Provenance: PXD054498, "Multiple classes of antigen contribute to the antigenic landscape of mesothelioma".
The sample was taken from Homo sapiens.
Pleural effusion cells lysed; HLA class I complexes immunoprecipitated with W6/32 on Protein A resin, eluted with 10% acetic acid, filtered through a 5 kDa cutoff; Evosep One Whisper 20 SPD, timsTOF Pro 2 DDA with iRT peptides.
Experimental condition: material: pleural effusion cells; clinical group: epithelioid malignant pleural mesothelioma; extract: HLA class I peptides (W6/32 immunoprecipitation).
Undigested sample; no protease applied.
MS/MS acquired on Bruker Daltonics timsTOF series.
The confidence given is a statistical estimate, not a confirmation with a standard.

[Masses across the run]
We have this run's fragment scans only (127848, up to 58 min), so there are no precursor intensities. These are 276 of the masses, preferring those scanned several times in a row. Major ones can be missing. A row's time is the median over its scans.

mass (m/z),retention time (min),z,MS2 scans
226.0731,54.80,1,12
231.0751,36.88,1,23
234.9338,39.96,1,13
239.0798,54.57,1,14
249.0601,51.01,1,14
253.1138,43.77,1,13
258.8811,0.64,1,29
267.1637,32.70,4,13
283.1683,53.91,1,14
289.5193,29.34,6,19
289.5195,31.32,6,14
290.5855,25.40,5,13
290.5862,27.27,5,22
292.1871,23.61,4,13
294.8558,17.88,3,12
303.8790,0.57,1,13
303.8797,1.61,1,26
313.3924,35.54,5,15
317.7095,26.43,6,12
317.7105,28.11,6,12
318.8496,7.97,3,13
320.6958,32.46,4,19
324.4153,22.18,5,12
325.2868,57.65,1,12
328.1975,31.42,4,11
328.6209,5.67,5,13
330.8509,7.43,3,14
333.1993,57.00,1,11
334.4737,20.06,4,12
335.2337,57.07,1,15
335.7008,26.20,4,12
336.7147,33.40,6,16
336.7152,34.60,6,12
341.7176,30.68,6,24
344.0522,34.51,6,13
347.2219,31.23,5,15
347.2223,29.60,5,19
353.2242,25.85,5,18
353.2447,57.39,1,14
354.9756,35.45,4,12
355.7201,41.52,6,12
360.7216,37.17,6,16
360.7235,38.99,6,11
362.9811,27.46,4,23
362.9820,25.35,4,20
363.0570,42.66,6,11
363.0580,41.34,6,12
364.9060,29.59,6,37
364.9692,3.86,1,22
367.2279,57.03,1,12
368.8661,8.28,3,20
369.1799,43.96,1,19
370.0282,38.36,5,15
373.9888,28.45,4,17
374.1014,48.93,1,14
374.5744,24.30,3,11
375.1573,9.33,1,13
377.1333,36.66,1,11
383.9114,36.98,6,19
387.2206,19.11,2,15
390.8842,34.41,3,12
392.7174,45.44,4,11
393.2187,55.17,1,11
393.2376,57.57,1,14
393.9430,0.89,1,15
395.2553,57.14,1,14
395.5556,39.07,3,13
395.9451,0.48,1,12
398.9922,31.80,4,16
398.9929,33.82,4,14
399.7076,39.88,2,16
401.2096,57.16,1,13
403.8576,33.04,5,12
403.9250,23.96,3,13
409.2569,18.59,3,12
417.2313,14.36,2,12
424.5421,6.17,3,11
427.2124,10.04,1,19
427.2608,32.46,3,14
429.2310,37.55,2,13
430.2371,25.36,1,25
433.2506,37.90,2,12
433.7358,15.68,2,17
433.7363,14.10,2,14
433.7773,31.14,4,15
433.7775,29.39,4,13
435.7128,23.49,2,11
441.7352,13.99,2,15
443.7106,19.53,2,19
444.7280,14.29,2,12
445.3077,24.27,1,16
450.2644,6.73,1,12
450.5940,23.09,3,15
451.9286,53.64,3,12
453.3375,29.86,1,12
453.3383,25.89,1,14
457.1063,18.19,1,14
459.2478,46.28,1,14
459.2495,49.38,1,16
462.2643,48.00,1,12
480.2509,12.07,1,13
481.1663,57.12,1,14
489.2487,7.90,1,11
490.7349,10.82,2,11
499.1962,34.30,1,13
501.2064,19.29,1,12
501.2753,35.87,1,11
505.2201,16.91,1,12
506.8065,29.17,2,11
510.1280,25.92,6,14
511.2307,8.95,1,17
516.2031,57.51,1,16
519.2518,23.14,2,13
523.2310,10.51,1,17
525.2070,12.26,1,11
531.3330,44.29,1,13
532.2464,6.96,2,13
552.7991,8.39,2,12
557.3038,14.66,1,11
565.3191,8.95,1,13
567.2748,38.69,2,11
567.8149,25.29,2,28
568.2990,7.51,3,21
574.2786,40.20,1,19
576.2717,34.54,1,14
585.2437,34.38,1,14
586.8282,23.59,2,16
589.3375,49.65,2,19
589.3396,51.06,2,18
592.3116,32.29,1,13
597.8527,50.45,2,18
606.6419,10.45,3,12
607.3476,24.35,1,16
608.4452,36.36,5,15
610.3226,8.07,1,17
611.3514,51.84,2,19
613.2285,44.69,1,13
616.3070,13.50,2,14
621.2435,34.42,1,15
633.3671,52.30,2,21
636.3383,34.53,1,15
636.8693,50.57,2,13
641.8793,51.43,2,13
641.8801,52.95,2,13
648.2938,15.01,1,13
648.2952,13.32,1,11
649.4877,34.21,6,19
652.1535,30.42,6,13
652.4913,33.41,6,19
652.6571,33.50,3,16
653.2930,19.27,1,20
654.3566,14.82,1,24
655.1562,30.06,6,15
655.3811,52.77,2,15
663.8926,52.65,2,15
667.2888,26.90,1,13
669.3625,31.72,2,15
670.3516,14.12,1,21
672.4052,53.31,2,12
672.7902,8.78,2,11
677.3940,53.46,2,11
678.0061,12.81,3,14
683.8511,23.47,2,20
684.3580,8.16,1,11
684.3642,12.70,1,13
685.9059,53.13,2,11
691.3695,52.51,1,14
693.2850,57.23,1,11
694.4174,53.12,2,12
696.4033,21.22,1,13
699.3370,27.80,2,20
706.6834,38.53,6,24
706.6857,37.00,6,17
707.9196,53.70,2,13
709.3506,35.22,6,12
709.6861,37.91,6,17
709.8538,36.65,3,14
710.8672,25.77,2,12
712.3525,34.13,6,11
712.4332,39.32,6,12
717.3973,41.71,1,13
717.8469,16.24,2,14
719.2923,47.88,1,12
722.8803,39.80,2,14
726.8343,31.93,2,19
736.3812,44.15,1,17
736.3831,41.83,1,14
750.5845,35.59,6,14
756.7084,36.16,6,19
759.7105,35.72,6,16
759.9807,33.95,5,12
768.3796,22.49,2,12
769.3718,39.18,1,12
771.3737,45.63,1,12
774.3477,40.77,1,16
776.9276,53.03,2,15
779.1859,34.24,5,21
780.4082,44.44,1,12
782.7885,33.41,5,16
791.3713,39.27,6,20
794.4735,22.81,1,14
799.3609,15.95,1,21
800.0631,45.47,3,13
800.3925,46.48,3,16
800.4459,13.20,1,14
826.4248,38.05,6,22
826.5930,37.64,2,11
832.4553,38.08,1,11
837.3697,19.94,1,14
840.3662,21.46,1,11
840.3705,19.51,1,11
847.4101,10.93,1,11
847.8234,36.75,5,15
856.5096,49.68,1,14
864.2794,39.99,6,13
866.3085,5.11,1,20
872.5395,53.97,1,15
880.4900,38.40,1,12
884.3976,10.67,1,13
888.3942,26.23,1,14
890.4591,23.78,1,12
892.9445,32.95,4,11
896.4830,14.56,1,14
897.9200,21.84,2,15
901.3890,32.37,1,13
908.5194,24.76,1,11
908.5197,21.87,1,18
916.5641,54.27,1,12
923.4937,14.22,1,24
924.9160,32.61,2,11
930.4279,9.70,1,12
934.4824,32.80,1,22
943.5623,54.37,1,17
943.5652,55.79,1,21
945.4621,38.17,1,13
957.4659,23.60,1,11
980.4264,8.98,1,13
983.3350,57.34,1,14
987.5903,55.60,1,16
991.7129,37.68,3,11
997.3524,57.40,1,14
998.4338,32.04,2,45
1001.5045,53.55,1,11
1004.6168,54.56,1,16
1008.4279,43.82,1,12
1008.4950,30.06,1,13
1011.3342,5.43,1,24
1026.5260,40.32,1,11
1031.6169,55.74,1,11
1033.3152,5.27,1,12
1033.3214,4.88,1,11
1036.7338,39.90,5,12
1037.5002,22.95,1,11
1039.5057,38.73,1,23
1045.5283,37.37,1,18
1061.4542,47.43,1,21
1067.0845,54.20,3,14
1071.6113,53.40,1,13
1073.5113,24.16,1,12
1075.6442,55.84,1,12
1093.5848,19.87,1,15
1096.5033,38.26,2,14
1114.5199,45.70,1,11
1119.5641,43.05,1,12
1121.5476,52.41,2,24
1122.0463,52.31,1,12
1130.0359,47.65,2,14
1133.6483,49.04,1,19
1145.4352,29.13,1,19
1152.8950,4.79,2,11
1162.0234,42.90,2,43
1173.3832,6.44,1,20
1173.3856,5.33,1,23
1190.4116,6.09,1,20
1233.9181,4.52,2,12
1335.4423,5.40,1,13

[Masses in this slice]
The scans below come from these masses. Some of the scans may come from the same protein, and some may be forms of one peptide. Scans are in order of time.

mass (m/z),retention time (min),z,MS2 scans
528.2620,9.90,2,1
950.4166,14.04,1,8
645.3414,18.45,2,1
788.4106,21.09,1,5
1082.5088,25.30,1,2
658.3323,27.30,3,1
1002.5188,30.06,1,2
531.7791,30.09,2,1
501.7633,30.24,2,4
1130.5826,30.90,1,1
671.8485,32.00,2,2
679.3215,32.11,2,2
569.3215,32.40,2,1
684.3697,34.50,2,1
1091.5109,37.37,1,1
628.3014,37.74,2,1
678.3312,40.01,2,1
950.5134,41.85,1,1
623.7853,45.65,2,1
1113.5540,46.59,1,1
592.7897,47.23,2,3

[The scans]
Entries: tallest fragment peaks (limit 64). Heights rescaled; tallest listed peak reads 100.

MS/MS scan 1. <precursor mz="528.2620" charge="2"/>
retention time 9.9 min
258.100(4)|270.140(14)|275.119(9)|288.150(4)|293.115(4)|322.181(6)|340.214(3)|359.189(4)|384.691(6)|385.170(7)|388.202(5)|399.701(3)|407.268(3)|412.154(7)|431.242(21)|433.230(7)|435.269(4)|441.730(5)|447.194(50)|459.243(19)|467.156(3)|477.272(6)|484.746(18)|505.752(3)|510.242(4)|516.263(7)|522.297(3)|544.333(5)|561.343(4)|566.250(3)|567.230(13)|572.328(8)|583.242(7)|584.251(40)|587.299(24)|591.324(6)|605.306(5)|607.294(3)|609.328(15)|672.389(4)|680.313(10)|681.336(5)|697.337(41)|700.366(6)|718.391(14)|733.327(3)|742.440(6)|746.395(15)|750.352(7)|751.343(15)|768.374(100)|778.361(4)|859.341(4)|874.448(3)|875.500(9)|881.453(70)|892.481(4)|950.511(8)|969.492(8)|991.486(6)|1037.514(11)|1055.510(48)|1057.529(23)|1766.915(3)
Proposed peptides:
1. SSIALHHQY (prob. 0.99)
From: GON-4-like protein (GON4L, Q3T8J9) (or a close relative)
Peak annotations:
768.37: y6+
881.45: y7+
447.19: y3+
1055.51: precursor+
697.34: y5+
584.25: y4+
459.24: internal ALHH
484.75: y8++
609.33: b6+
751.34: y6-NH3+
746.40: b7+
718.39: a7+
270.14: b3-H2O+
567.23: y4-NH3+
680.31: y5-NH3+
275.12: internal HH
516.26: internal LHHQ
322.18: internal ALH
384.69: y6++
591.32: b6-H2O+
388.20: internal LHH
435.27: internal IALH
293.12: y2-NH3+
288.15: b3+
359.19: b4+
566.25: y4-H2O+
874.45: b8+

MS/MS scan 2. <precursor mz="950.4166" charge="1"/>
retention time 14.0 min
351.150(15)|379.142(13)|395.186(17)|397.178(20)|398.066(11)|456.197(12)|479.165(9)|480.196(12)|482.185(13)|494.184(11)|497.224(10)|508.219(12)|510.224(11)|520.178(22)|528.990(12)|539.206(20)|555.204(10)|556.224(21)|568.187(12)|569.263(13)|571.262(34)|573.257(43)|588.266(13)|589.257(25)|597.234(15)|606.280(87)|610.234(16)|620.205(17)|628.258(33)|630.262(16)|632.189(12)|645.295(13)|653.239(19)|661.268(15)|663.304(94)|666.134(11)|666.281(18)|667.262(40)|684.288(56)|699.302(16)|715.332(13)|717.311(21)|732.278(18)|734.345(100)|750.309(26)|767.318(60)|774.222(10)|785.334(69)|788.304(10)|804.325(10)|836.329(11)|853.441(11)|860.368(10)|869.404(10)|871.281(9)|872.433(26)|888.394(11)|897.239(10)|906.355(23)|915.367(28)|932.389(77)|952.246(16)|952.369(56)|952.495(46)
Proposed peptides:
1. SEAGPNQTF (prob. 0.99)
From: Gamma-interferon-inducible protein 16 (IFI16, Q16666)
Peak annotations:
734.35: y7+
663.30: y6+
606.28: y5+
932.39: precursor-H2O+
785.33: b8+
767.32: b8-H2O+
684.29: b7+
667.26: b7-NH3+
589.26: y5-NH3+
556.22: b6+
717.31: y7-NH3+
539.21: b6-NH3+
397.18: internal GPNQ
666.28: b7-H2O+
395.19: y3+
645.30: y6-H2O+
588.27: y5-H2O+

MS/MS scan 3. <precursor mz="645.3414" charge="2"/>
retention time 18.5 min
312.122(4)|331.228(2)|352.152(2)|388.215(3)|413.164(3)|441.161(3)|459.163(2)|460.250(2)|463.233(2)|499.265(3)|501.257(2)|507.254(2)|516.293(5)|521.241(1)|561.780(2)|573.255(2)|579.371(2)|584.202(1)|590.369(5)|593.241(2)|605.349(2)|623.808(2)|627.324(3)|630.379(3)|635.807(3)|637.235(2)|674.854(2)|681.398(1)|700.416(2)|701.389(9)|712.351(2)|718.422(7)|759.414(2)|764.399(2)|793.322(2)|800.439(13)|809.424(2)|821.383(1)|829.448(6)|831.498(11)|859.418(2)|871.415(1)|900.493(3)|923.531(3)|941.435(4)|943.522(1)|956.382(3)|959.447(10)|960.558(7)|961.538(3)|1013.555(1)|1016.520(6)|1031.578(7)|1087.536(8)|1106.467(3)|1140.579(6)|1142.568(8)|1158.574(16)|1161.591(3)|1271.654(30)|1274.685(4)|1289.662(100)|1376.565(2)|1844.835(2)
Proposed peptides:
1. EEAELQKMKAI (prob. 0.99)
From: Epithelial-stromal interaction protein 1 (EPSTI1, Q96J88)
Peak annotations:
1289.66: precursor+
1158.57: b10+
831.50: y7+
959.45: b8+
701.39: y6-NH3+
1087.54: b9+
718.42: y6+
960.56: y8+
1031.58: y9+
1140.58: b10-H2O+
516.29: y9++
590.37: y5+
941.44: b8-H2O+
312.12: b3-H2O+
441.16: b4-H2O+
459.16: b4+
331.23: y3+
943.52: y8-NH3+
1013.56: y9-H2O+

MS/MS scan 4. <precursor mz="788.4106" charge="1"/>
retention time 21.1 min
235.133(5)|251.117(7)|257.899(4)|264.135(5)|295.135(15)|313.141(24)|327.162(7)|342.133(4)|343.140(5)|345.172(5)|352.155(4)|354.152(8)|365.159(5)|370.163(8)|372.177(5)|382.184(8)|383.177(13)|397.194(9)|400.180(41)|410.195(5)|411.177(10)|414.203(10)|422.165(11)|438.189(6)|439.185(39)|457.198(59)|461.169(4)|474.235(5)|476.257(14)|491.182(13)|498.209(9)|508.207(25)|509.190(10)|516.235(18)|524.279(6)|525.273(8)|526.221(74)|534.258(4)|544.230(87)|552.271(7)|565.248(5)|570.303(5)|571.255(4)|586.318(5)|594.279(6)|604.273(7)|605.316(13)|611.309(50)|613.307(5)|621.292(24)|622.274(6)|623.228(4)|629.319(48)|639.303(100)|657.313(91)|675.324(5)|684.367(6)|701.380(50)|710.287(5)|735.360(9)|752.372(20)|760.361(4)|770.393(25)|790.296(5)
Proposed peptides:
1. SPQSGSIL (prob. 0.95)
From: Pre-B-cell leukemia transcription factor-interacting protein 1 (PBXIP1, Q96AQ6)
Peak annotations:
639.30: b7-H2O+
657.31: b7+
544.23: b6+
526.22: b6-H2O+
457.20: b5+
701.38: y7+
629.32: a7+
400.18: b4+
439.19: b5-H2O+
770.39: precursor-H2O+
313.14: b3+
516.24: a6+
476.26: y5+
370.16: internal PQSG
684.37: y7-NH3+
586.32: y6-H2O+
345.17: internal SGSI

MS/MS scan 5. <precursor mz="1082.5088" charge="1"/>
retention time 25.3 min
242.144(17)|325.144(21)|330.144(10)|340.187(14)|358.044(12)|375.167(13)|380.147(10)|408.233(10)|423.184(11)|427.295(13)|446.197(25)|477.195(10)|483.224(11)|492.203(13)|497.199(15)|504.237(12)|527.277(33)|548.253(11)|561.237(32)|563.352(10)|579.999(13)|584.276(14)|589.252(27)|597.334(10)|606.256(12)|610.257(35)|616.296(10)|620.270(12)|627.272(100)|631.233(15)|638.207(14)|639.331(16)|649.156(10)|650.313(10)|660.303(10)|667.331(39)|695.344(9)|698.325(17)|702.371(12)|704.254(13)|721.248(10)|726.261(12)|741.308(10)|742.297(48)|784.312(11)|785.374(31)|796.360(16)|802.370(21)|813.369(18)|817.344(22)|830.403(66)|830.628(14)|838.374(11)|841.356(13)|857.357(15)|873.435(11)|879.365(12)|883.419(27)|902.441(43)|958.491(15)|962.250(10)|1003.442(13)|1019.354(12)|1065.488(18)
Proposed peptides:
1. IQVDPNYAY (prob. 0.99)
From: Cell division cycle protein 27 homolog (CDC27, P30260)
Peak annotations:
627.27: y5+
830.40: b7+
742.30: y6+
667.33: b6+
610.26: y5-NH3+
883.42: b8-H2O+
446.20: internal PNYA
813.37: b7-NH3+
1065.49: precursor-NH3+
242.14: b2+
639.33: a6+
375.17: internal PNY
841.36: y7+
650.31: b6-NH3+

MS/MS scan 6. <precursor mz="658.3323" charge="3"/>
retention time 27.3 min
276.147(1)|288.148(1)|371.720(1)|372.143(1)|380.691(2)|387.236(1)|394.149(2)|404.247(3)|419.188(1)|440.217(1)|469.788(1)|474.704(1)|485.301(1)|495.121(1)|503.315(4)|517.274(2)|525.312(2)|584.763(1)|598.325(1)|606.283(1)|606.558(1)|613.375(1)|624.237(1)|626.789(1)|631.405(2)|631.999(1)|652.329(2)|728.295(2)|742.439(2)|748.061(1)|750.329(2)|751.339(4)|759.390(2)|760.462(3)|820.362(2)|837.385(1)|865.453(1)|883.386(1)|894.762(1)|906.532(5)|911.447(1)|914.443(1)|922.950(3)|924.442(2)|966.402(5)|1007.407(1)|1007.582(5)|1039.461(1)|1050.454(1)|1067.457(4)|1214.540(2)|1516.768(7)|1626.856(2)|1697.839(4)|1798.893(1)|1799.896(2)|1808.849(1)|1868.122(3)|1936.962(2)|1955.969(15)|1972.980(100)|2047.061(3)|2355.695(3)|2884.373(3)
Proposed peptides:
1. MREWFSETFQKVKEK (prob. 0.99)
From: Apolipoprotein C-I (APOC1, P02654)
Peak annotations:
1972.98: precursor+
966.40: b7+
906.53: y7+
1007.58: y8+
1067.46: b8+
1697.84: b13+
503.32: y4+
404.25: y3+
750.33: b5+
631.41: y5+
652.33: precursor-H2O+++
1214.54: b9+
742.44: y6-NH3+
1039.46: a8+
1050.45: b8-NH3+
276.15: y2+
837.39: b6+
485.30: y4-H2O+
419.19: b6++
371.72: y6-NH3++
474.70: b7-H2O++
288.15: b2+
1808.85: b14-H2O+

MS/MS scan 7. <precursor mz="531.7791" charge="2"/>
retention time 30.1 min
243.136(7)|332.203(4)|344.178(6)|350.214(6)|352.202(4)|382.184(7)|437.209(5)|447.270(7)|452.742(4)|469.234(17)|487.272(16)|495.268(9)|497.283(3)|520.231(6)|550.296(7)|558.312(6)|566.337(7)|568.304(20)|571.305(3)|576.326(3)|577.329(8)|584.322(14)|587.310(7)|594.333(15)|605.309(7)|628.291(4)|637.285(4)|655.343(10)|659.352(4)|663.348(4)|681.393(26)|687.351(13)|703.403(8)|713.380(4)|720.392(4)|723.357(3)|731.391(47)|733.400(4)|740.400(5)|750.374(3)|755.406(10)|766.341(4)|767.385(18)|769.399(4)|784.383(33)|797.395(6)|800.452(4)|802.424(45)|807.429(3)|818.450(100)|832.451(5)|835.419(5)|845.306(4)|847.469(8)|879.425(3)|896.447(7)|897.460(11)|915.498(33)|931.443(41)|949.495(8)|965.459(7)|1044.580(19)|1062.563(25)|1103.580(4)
Proposed peptides:
1. FPHLVHAEL (prob. 0.90)
From: Mitochondrial Rho GTPase 2 (RHOT2, Q8IXI1)
Peak annotations:
818.45: y7+
731.39: b6+
802.42: b7+
915.50: y8+
681.39: y6+
1062.56: precursor+
568.30: y5+
469.23: y4+
487.27: internal HLVH
594.33: b5+
584.32: internal PHLVH
495.27: b4+
703.40: a6+
382.18: b3+
550.30: y5-H2O+
243.14: y2-H2O+
447.27: internal PHLV
566.34: a5+
350.21: internal HLV
437.21: internal VHAE
713.38: b6-H2O+
576.33: b5-H2O+

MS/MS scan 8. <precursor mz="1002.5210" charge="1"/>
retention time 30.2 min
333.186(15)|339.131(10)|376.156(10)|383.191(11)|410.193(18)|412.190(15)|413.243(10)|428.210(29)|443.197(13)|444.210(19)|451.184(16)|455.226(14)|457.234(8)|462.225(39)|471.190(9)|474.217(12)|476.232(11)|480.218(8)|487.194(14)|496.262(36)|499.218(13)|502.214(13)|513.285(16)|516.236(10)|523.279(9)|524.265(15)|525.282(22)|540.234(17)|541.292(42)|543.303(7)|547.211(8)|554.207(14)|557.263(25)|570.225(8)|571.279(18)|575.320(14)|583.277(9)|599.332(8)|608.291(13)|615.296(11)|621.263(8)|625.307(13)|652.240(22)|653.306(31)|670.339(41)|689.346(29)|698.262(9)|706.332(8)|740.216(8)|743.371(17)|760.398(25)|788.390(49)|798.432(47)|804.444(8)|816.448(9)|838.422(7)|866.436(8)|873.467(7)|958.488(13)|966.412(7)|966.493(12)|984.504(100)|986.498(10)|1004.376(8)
Proposed peptides:
1. ELANLEKW (prob. 0.99)
From: Epithelial-stromal interaction protein 1 (EPSTI1, Q96J88)
Peak annotations:
984.50: precursor-H2O+
798.43: b7+
541.29: b5+
670.34: b6+
462.23: y3+
653.31: b6-NH3+
689.35: y5+
428.21: b4+
760.40: y6+
410.19: b4-H2O+
743.37: y6-NH3+
333.19: y2+
524.27: b5-NH3+
575.32: y4+
523.28: b5-H2O+
873.47: y7+

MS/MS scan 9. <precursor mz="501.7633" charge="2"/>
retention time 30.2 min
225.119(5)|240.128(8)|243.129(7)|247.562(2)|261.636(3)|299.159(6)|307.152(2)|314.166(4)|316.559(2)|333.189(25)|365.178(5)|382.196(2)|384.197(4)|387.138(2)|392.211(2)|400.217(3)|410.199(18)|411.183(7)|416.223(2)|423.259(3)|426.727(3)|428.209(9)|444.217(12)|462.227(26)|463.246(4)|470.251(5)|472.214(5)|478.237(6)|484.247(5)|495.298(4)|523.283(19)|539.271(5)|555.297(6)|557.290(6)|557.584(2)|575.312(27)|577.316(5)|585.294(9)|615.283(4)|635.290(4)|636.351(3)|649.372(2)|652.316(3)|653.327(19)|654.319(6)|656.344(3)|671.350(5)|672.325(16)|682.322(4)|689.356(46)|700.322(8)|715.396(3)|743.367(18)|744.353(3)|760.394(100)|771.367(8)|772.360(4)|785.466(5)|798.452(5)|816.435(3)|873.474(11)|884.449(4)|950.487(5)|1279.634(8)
Same neutral mass as scan 8, in a different charge state and at about the same time. Shared peaks include that scan's b4+, y2+, y3+, y4+, y5+, y6+ and y7+.
Proposed peptides:
1. ELANLEKW (prob. 0.99)
From: Epithelial-stromal interaction protein 1 (EPSTI1, Q96J88)
Peak annotations:
760.39: y6+
689.36: y5+
575.31: y4+
462.23: y3+
333.19: y2+
523.28: b5-H2O+
410.20: b4-H2O+
743.37: y6-NH3+
672.33: y5-NH3+
444.22: y3-H2O+
873.47: y7+
428.21: b4+
411.18: b4-NH3+
243.13: b2+
557.29: y4-H2O+
225.12: b2-H2O+
671.35: y5-H2O+
314.17: b3+
652.32: b6-H2O+
400.22: a4+

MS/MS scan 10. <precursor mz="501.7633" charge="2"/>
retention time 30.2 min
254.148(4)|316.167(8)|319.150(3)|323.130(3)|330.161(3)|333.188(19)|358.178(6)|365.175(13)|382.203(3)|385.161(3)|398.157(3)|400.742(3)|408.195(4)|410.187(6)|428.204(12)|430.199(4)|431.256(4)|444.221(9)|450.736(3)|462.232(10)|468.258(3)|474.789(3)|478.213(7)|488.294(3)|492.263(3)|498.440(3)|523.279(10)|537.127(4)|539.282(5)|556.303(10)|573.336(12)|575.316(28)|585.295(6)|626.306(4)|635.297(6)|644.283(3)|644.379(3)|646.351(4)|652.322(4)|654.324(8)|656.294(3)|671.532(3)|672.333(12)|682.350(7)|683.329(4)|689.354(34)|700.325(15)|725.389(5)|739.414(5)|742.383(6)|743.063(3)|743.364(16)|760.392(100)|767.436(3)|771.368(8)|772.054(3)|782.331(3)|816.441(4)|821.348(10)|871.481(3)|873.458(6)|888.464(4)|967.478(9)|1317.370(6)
The same precursor as scan 9 and at about the same time. Recurring here: scan 9's b4+, y2+, y3+, y4+, y5+, y6+ and y7+.
Proposed peptides:
1. ELANLEKW (prob. 0.99)
From: Epithelial-stromal interaction protein 1 (EPSTI1, Q96J88)
Peak annotations:
760.39: y6+
689.35: y5+
575.32: y4+
333.19: y2+
743.36: y6-NH3+
672.33: y5-NH3+
428.20: b4+
523.28: b5-H2O+
462.23: y3+
444.22: y3-H2O+
316.17: y2-NH3+
873.46: y7+
410.19: b4-H2O+
742.38: y6-H2O+
652.32: b6-H2O+

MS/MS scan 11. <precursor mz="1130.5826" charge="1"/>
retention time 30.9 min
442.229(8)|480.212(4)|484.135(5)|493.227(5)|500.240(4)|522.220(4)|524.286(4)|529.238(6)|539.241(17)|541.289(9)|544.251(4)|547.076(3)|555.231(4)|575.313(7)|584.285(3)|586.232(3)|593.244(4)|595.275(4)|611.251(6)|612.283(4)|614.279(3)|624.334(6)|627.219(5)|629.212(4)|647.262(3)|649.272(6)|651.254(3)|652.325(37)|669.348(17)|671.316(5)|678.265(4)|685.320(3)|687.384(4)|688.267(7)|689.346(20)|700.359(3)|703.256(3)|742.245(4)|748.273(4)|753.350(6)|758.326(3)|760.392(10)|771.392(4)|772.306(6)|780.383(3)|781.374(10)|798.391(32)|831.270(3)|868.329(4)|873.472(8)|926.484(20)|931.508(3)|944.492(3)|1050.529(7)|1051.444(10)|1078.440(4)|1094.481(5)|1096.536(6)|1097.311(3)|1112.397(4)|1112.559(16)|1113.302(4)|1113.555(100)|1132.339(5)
Against scan 8, this peptide measures about 128.06 Da heavier. Shared peaks include that scan's y4+, y5+, y6+ and y7+. Shifted by that mass: scan 8's b5+ to 669.35 (b6+ here), b6+ to 798.39 (b7+ here), b7+ to 926.48 (b8+ here).
Proposed peptides:
1. QELANLEKW (prob. 0.99)
From: Epithelial-stromal interaction protein 1 (EPSTI1, Q96J88)
Peak annotations:
1113.56: precursor-NH3+
652.33: b6-NH3+
798.39: b7+
689.35: y5+
926.48: b8+
539.24: b5-NH3+
669.35: b6+
1112.56: precursor-H2O+
781.37: b7-NH3+
760.39: y6+
873.47: y7+
442.23: b4+
575.31: y4+
780.38: b7-H2O+

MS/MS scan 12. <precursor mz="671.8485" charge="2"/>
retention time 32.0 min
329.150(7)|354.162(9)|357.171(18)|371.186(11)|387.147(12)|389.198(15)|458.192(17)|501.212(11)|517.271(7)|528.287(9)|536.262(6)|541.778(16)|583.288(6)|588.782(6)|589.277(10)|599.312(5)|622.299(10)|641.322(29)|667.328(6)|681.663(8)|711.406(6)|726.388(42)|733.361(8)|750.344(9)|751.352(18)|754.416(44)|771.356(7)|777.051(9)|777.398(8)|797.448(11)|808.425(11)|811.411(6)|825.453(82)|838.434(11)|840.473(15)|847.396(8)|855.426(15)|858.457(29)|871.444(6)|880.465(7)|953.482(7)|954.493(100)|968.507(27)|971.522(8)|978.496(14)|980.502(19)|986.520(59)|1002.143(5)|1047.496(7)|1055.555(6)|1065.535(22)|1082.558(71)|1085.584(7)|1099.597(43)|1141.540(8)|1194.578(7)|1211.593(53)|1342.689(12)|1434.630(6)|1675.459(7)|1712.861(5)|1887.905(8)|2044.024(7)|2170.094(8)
Proposed peptides:
1. NEIQRIAEQEL (prob. 0.99)
From: Epithelial-stromal interaction protein 1 (EPSTI1, Q96J88)
Peak annotations:
954.49: b8+
825.45: b7+
1082.56: b9+
986.52: y8+
1211.59: b10+
754.42: b6+
1099.60: y9+
641.32: b5+
858.46: y7+
968.51: y8-H2O+
1065.54: b9-NH3+
357.17: b3+
541.78: b9++
389.20: y3+
387.15: internal EQE
1342.69: precursor+
808.43: b7-NH3+
501.21: y4-NH3+
371.19: y3-H2O+
797.45: a7+
589.28: y5+
1194.58: b10-NH3+

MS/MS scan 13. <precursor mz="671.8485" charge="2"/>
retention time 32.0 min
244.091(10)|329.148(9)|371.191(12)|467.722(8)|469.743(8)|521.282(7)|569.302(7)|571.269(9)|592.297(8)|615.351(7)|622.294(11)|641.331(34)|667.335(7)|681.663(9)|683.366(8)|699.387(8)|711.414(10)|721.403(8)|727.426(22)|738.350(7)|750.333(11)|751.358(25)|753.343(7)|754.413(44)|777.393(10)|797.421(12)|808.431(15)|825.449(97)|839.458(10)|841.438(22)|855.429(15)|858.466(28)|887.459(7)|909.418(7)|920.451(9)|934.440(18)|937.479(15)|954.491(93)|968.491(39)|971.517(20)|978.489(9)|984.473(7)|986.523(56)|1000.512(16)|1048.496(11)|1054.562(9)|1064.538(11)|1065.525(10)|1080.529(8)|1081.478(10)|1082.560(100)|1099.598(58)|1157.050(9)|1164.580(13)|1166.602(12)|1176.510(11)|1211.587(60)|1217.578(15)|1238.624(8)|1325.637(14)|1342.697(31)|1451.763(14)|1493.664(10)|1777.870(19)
Same precursor as scan 12 and at about the same time. Shared peaks include scan 12's b6+, b7+, b8+, b9+, b10+, y7+, y8+ and y9+.
Proposed peptides:
1. NEIQRIAEQEL (prob. 0.99)
From: Epithelial-stromal interaction protein 1 (EPSTI1, Q96J88)
Peak annotations:
1082.56: b9+
825.45: b7+
954.49: b8+
1211.59: b10+
1099.60: y9+
986.52: y8+
754.41: b6+
641.33: b5+
1342.70: precursor+
858.47: y7+
841.44: y7-NH3+
808.43: b7-NH3+
371.19: y3-H2O+
1064.54: b9-H2O+
244.09: b2+
1065.53: b9-NH3+
329.15: internal AEQ
571.27: y5-H2O+
1054.56: a9+

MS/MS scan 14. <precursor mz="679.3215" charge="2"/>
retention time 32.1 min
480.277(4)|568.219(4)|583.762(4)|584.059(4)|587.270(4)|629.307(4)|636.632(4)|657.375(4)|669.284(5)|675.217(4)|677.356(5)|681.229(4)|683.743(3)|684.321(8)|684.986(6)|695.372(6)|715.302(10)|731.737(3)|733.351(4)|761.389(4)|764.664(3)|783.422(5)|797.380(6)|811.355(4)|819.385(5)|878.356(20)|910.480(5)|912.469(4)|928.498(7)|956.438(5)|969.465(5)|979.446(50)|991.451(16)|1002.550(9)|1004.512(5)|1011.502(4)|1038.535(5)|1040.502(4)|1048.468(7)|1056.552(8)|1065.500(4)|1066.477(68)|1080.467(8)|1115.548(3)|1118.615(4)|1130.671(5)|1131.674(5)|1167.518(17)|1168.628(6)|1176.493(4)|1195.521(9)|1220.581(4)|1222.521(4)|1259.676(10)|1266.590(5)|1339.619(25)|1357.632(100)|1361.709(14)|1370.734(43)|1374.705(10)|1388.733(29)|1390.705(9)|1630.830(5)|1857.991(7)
Proposed peptides:
1. HSLDDFYIGKY (prob. 0.90)
From: Rho-related BTB domain-containing protein 3 (RHOBTB3, O94955)
Peak annotations:
1357.63: precursor+
878.36: b7+
991.45: b8+
715.30: b6+
1048.47: b9+
480.28: y4+
568.22: b5+
1220.58: y10+
1115.55: y9-H2O+

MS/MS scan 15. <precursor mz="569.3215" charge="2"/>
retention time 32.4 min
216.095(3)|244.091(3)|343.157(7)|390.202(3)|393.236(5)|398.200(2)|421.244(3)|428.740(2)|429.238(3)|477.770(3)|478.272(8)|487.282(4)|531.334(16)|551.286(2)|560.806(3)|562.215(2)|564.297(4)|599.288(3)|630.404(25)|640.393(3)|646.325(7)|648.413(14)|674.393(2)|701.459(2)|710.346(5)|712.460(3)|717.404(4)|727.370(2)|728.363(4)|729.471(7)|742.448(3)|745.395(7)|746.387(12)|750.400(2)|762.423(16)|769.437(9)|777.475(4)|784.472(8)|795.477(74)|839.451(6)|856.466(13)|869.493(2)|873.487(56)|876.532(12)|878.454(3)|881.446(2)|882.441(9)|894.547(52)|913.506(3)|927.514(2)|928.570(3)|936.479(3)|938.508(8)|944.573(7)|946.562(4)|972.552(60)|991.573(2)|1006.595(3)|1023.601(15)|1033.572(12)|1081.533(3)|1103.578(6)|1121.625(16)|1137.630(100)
Proposed peptides:
1. NEVFRVKVF (prob. 0.99)
From: Gamma-interferon-inducible protein 16 (IFI16, Q16666)
Peak annotations:
1137.63: precursor+
795.48: y6+
972.55: b8+
873.49: b7+
894.55: y7+
531.33: internal FRVK
1023.60: y8+
648.41: y5+
856.47: b7-NH3+
478.27: b8-NH3++
343.16: b3+
745.40: b6+
646.33: b5+
717.40: a6+
728.36: b6-NH3+
244.09: b2+
560.81: precursor-NH3++
216.10: a2+
477.77: b8-H2O++
428.74: b7-NH3++

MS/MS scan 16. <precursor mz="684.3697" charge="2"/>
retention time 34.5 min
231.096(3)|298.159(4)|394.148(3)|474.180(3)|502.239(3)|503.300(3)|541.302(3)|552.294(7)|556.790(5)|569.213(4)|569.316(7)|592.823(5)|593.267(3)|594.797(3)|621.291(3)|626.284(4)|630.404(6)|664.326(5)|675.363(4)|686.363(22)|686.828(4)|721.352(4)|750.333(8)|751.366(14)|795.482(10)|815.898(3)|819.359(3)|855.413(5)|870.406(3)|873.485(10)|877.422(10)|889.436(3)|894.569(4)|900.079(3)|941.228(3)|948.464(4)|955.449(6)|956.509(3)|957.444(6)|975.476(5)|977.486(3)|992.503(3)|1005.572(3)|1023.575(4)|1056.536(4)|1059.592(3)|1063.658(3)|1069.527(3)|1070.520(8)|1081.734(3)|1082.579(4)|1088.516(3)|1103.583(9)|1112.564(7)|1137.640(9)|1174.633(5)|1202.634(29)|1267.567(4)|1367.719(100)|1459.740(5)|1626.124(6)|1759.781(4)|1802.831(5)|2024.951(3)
Relative to scan 15, this peptide measures about 230.10 Da heavier. Recurring here: scan 15's y6+. Shifted by that mass: that scan's b2+ to 474.18 (b4+ here), b6+ to 975.48 (b8+ here), b7+ to 1103.58 (b9+ here), b8+ to 1202.63 (b10+ here).
Proposed peptides:
1. TENEVFRVKVF (prob. 0.99)
From: Gamma-interferon-inducible protein 16 (IFI16, Q16666)
Peak annotations:
1367.72: precursor+
1202.63: b10+
795.48: y6+
1103.58: b9+
1137.64: y9+
569.32: y9++
552.29: b9++
957.44: b8-H2O+
592.82: b10-H2O++
975.48: b8+
1023.58: y8+
894.57: y7+
675.36: precursor-H2O++
231.10: b2+
1005.57: y8-H2O+
474.18: b4+
503.30: y8-H2O++

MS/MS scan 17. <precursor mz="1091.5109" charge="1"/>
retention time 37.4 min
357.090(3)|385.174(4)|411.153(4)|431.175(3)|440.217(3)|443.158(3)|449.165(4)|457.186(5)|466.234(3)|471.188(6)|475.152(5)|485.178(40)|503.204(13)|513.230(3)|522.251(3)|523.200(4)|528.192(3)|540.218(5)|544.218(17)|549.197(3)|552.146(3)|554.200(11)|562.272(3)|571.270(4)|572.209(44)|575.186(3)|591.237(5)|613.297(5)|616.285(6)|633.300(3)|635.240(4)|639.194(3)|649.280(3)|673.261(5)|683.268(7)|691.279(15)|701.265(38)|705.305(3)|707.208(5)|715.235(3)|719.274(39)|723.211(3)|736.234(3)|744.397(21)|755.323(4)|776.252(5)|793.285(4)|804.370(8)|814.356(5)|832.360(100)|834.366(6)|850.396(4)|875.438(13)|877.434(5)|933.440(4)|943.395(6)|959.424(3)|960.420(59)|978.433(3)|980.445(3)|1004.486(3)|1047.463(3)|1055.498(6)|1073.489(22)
Proposed peptides:
1. SEMHSFIQI (prob. 0.99)
From: Gamma-interferon-inducible protein 16 (IFI16, Q16666) (or a close relative)
Peak annotations:
832.36: b7+
960.42: b8+
572.21: b5+
485.18: b4+
719.27: b6+
701.27: b6-H2O+
744.40: y6+
544.22: a5+
691.28: a6+
503.20: internal MHSF
875.44: y7+
554.20: b5-H2O+
804.37: a7+
943.40: b8-NH3+
457.19: a4+
814.36: b7-H2O+
1004.49: y8+

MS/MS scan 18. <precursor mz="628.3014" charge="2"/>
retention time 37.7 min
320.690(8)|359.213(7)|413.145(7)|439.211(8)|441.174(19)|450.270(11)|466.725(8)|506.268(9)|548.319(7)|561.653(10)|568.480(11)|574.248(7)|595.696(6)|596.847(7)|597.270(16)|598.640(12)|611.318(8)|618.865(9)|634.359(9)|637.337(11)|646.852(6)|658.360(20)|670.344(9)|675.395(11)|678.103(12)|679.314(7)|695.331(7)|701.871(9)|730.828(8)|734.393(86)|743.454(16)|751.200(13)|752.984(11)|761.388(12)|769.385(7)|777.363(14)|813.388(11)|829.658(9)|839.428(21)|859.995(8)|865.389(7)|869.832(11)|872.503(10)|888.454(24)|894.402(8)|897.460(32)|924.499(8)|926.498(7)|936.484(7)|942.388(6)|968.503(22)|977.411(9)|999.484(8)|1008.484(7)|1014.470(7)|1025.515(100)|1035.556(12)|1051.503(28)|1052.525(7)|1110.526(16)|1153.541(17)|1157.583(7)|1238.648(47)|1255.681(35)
Proposed peptides:
1. TEGAYPRLYW (prob. 0.99)
From: TBCC domain-containing protein 1 (TBCCD1, Q9NVR7)
Peak annotations:
1025.52: y8+
734.39: y5+
897.46: y6+
1051.50: b9+
888.45: b8+
968.50: y7+
637.34: y4+
1008.48: y8-NH3+

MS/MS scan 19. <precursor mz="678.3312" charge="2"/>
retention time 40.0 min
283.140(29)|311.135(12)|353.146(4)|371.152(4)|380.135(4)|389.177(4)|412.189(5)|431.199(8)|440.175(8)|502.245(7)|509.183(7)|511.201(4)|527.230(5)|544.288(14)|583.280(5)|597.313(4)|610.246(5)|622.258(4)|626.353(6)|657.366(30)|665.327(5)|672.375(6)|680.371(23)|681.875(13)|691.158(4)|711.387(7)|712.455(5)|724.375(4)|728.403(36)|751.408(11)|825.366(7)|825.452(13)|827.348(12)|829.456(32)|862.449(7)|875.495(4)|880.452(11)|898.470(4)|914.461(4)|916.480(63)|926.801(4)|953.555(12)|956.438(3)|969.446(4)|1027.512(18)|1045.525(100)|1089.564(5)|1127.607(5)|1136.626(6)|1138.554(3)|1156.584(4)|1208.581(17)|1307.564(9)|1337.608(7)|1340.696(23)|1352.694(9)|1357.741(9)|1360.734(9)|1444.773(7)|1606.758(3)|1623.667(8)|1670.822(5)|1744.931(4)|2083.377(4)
Proposed peptides:
1. FYESTALIQHF (prob. 0.99)
From: Zinc finger protein 460 (ZNF460, Q14592)
Peak annotations:
1045.53: y9+
916.48: y8+
728.40: y6+
829.46: y7+
657.37: y5+
283.14: a2+
1027.51: y9-H2O+
1208.58: y10+
544.29: y4+
311.14: b2+
431.20: y3+
440.18: b3+
711.39: y6-NH3+
412.19: a3+
610.25: b5-H2O+
898.47: y8-H2O+

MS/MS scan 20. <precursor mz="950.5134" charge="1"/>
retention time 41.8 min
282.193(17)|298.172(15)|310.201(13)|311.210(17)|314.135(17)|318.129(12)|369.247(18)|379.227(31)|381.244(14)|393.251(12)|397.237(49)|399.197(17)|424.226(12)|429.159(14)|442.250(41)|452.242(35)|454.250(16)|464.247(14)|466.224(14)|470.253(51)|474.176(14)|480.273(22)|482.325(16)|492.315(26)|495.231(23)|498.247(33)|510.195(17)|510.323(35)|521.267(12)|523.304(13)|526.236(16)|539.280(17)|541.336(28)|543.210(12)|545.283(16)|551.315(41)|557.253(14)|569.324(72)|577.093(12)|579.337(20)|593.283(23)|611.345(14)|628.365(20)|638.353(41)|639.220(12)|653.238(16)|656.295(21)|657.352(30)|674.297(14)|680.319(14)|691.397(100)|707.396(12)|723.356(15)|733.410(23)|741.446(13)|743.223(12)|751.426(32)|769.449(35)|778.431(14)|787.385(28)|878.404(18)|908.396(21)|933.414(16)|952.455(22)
Proposed peptides:
1. ATSPLVSLY (prob. 0.95)
From: OTU domain-containing protein 5 (OTUD5, Q96G74)
Peak annotations:
691.40: y6+
569.32: b6+
470.25: b5+
397.24: internal SPLV
638.35: b7-H2O+
551.32: b6-H2O+
510.32: internal PLVSL
769.45: b8+
452.24: b5-H2O+
751.43: b8-H2O+
541.34: a6+
298.17: internal SPL
778.43: y7+
741.45: a8+

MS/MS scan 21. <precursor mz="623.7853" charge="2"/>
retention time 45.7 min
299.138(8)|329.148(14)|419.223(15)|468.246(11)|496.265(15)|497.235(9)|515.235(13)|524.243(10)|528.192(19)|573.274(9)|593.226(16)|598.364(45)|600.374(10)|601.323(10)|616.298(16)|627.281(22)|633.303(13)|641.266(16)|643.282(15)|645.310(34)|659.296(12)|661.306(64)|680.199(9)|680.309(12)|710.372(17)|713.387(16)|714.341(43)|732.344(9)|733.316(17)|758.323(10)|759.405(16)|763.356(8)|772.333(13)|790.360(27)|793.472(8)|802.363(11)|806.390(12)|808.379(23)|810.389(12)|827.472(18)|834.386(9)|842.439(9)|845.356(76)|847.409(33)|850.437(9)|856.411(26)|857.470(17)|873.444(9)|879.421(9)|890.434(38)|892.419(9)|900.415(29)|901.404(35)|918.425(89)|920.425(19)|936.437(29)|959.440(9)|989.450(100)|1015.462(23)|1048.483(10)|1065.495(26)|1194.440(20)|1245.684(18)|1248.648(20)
Proposed peptides:
1. AWKQMSWFY (prob. 0.99)
From: Serine palmitoyltransferase small subunit A (SPTSSA, Q969W0)
Peak annotations:
989.45: y7+
918.43: b7+
714.34: b6-H2O+
890.43: a7+
901.40: b7-NH3+
645.31: b5+
900.42: b7-H2O+
1065.50: b8+
496.27: b4-H2O+
329.15: y2+
515.24: y3+
524.24: b8-H2O++
1048.48: b8-NH3+
732.34: b6+
Further peaks fit a co-eluting peptide: CEGISMGDHLW (2+), giving y5+ 627.28, y6+ 758.32, y7+ 845.36, y9+ 1015.46

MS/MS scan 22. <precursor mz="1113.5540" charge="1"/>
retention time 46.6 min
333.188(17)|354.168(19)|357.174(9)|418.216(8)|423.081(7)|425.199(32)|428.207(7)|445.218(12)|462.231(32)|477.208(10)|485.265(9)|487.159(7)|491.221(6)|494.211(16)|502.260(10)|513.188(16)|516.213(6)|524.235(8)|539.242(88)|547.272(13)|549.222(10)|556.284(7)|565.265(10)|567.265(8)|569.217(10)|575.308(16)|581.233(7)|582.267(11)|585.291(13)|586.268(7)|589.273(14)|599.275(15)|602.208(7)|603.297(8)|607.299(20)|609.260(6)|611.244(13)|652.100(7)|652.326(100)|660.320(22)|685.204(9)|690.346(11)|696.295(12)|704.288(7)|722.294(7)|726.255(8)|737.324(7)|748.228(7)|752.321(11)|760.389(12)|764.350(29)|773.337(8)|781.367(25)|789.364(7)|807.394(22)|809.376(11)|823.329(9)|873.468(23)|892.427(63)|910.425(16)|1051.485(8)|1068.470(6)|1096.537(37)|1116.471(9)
Compared with scan 11, the neutral mass is about 17.03 Da lighter. Recurring here: scan 11's y4+, y6+ and y7+. Moved by the same mass: scan 11's b4+ to 425.20, b6+ to 652.33, b7+ to 781.37.
Proposed peptides:
1. [-17.0265]-QELANLEKW (prob. 0.99)
From: Epithelial-stromal interaction protein 1 (EPSTI1, Q96J88)
Peak annotations:
652.33: b6+
539.24: b5+
892.43: b8-NH3+
1096.54: precursor-NH3+
462.23: y3+
425.20: b4+
764.35: b7-NH3+
781.37: b7+
873.47: y7+
354.17: b3+
333.19: y2+
575.31: y4+
760.39: y6+
357.17: internal NLE
485.27: internal NLEK
428.21: internal ELAN

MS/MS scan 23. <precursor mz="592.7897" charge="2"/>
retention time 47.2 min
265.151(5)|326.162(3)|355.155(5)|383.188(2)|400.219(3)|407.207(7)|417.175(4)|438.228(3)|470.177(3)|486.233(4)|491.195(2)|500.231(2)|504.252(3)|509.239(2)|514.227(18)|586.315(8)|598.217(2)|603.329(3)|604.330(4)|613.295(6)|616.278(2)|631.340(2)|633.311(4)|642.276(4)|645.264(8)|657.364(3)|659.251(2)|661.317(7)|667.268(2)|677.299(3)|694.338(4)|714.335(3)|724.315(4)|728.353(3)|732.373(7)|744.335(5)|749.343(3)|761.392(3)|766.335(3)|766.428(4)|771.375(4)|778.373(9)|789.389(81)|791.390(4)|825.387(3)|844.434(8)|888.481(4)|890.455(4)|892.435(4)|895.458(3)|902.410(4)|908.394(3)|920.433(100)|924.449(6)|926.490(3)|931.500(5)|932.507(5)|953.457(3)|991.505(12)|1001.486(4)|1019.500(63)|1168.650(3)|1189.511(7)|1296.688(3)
Proposed peptides:
1. KFMPVEGMVF (prob. 0.99)
From: Testin (TES, Q9UGI8)
Peak annotations:
920.43: b8+
789.39: b7+
1019.50: b9+
514.23: internal PVEGM
991.51: a9+
778.37: y7+
586.32: b5-NH3+
407.21: b3+
732.37: b6+
613.30: internal PVEGMV
265.15: y2+
771.38: b7-H2O+
417.18: internal VEGM
902.41: b8-H2O+
892.44: a8+
1001.49: b9-H2O+
603.33: b5+
761.39: a7+
504.25: b4+
383.19: internal PVEG

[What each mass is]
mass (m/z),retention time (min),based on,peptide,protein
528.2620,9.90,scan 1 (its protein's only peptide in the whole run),SSIALHHQY,GON4L (or a close relative) (rests on one peptide)
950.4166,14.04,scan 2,SEAGPNQTF,IFI16
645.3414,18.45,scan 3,EEAELQKMKAI,EPSTI1
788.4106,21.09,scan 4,SPQSGSIL,PBXIP1
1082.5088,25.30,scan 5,IQVDPNYAY,CDC27
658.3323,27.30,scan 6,MREWFSETFQKVKEK,APOC1
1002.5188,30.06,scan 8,ELANLEKW,EPSTI1
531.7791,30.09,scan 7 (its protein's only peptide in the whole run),FPHLVHAEL,RHOT2 (rests on one peptide)
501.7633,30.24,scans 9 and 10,ELANLEKW,EPSTI1
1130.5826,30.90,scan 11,QELANLEKW,EPSTI1
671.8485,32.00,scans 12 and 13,NEIQRIAEQEL,EPSTI1
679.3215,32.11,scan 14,HSLDDFYIGKY,RHOBTB3
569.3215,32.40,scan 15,NEVFRVKVF,IFI16
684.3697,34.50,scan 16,TENEVFRVKVF,IFI16
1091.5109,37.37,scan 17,SEMHSFIQI,IFI16 (or a close relative)
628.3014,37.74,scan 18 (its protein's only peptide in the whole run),TEGAYPRLYW,TBCCD1 (rests on one peptide)
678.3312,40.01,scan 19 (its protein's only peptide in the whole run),FYESTALIQHF,ZNF460 (rests on one peptide)
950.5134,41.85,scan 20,ATSPLVSLY,OTUD5
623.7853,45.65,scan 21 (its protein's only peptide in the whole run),AWKQMSWFY,SPTSSA (rests on one peptide)
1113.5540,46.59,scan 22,[-17.0265]-QELANLEKW,EPSTI1
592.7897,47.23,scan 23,KFMPVEGMVF,TES

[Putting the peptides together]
- Scans 2, 15, 16 and 17: 4 peptides of Gamma-interferon-inducible protein 16 (IFI16, Q16666). These scans cover residues 280-288, 380-388 and 606-616 of its 785 residues. 1 of the peptides could also come from a close relative.
- Scans 3, 8, 9, 10, 11, 12, 13 and 22: 4 peptides of Epithelial-stromal interaction protein 1 (EPSTI1, Q96J88). These scans cover residues 78-94 and 149-159 of its 318 residues.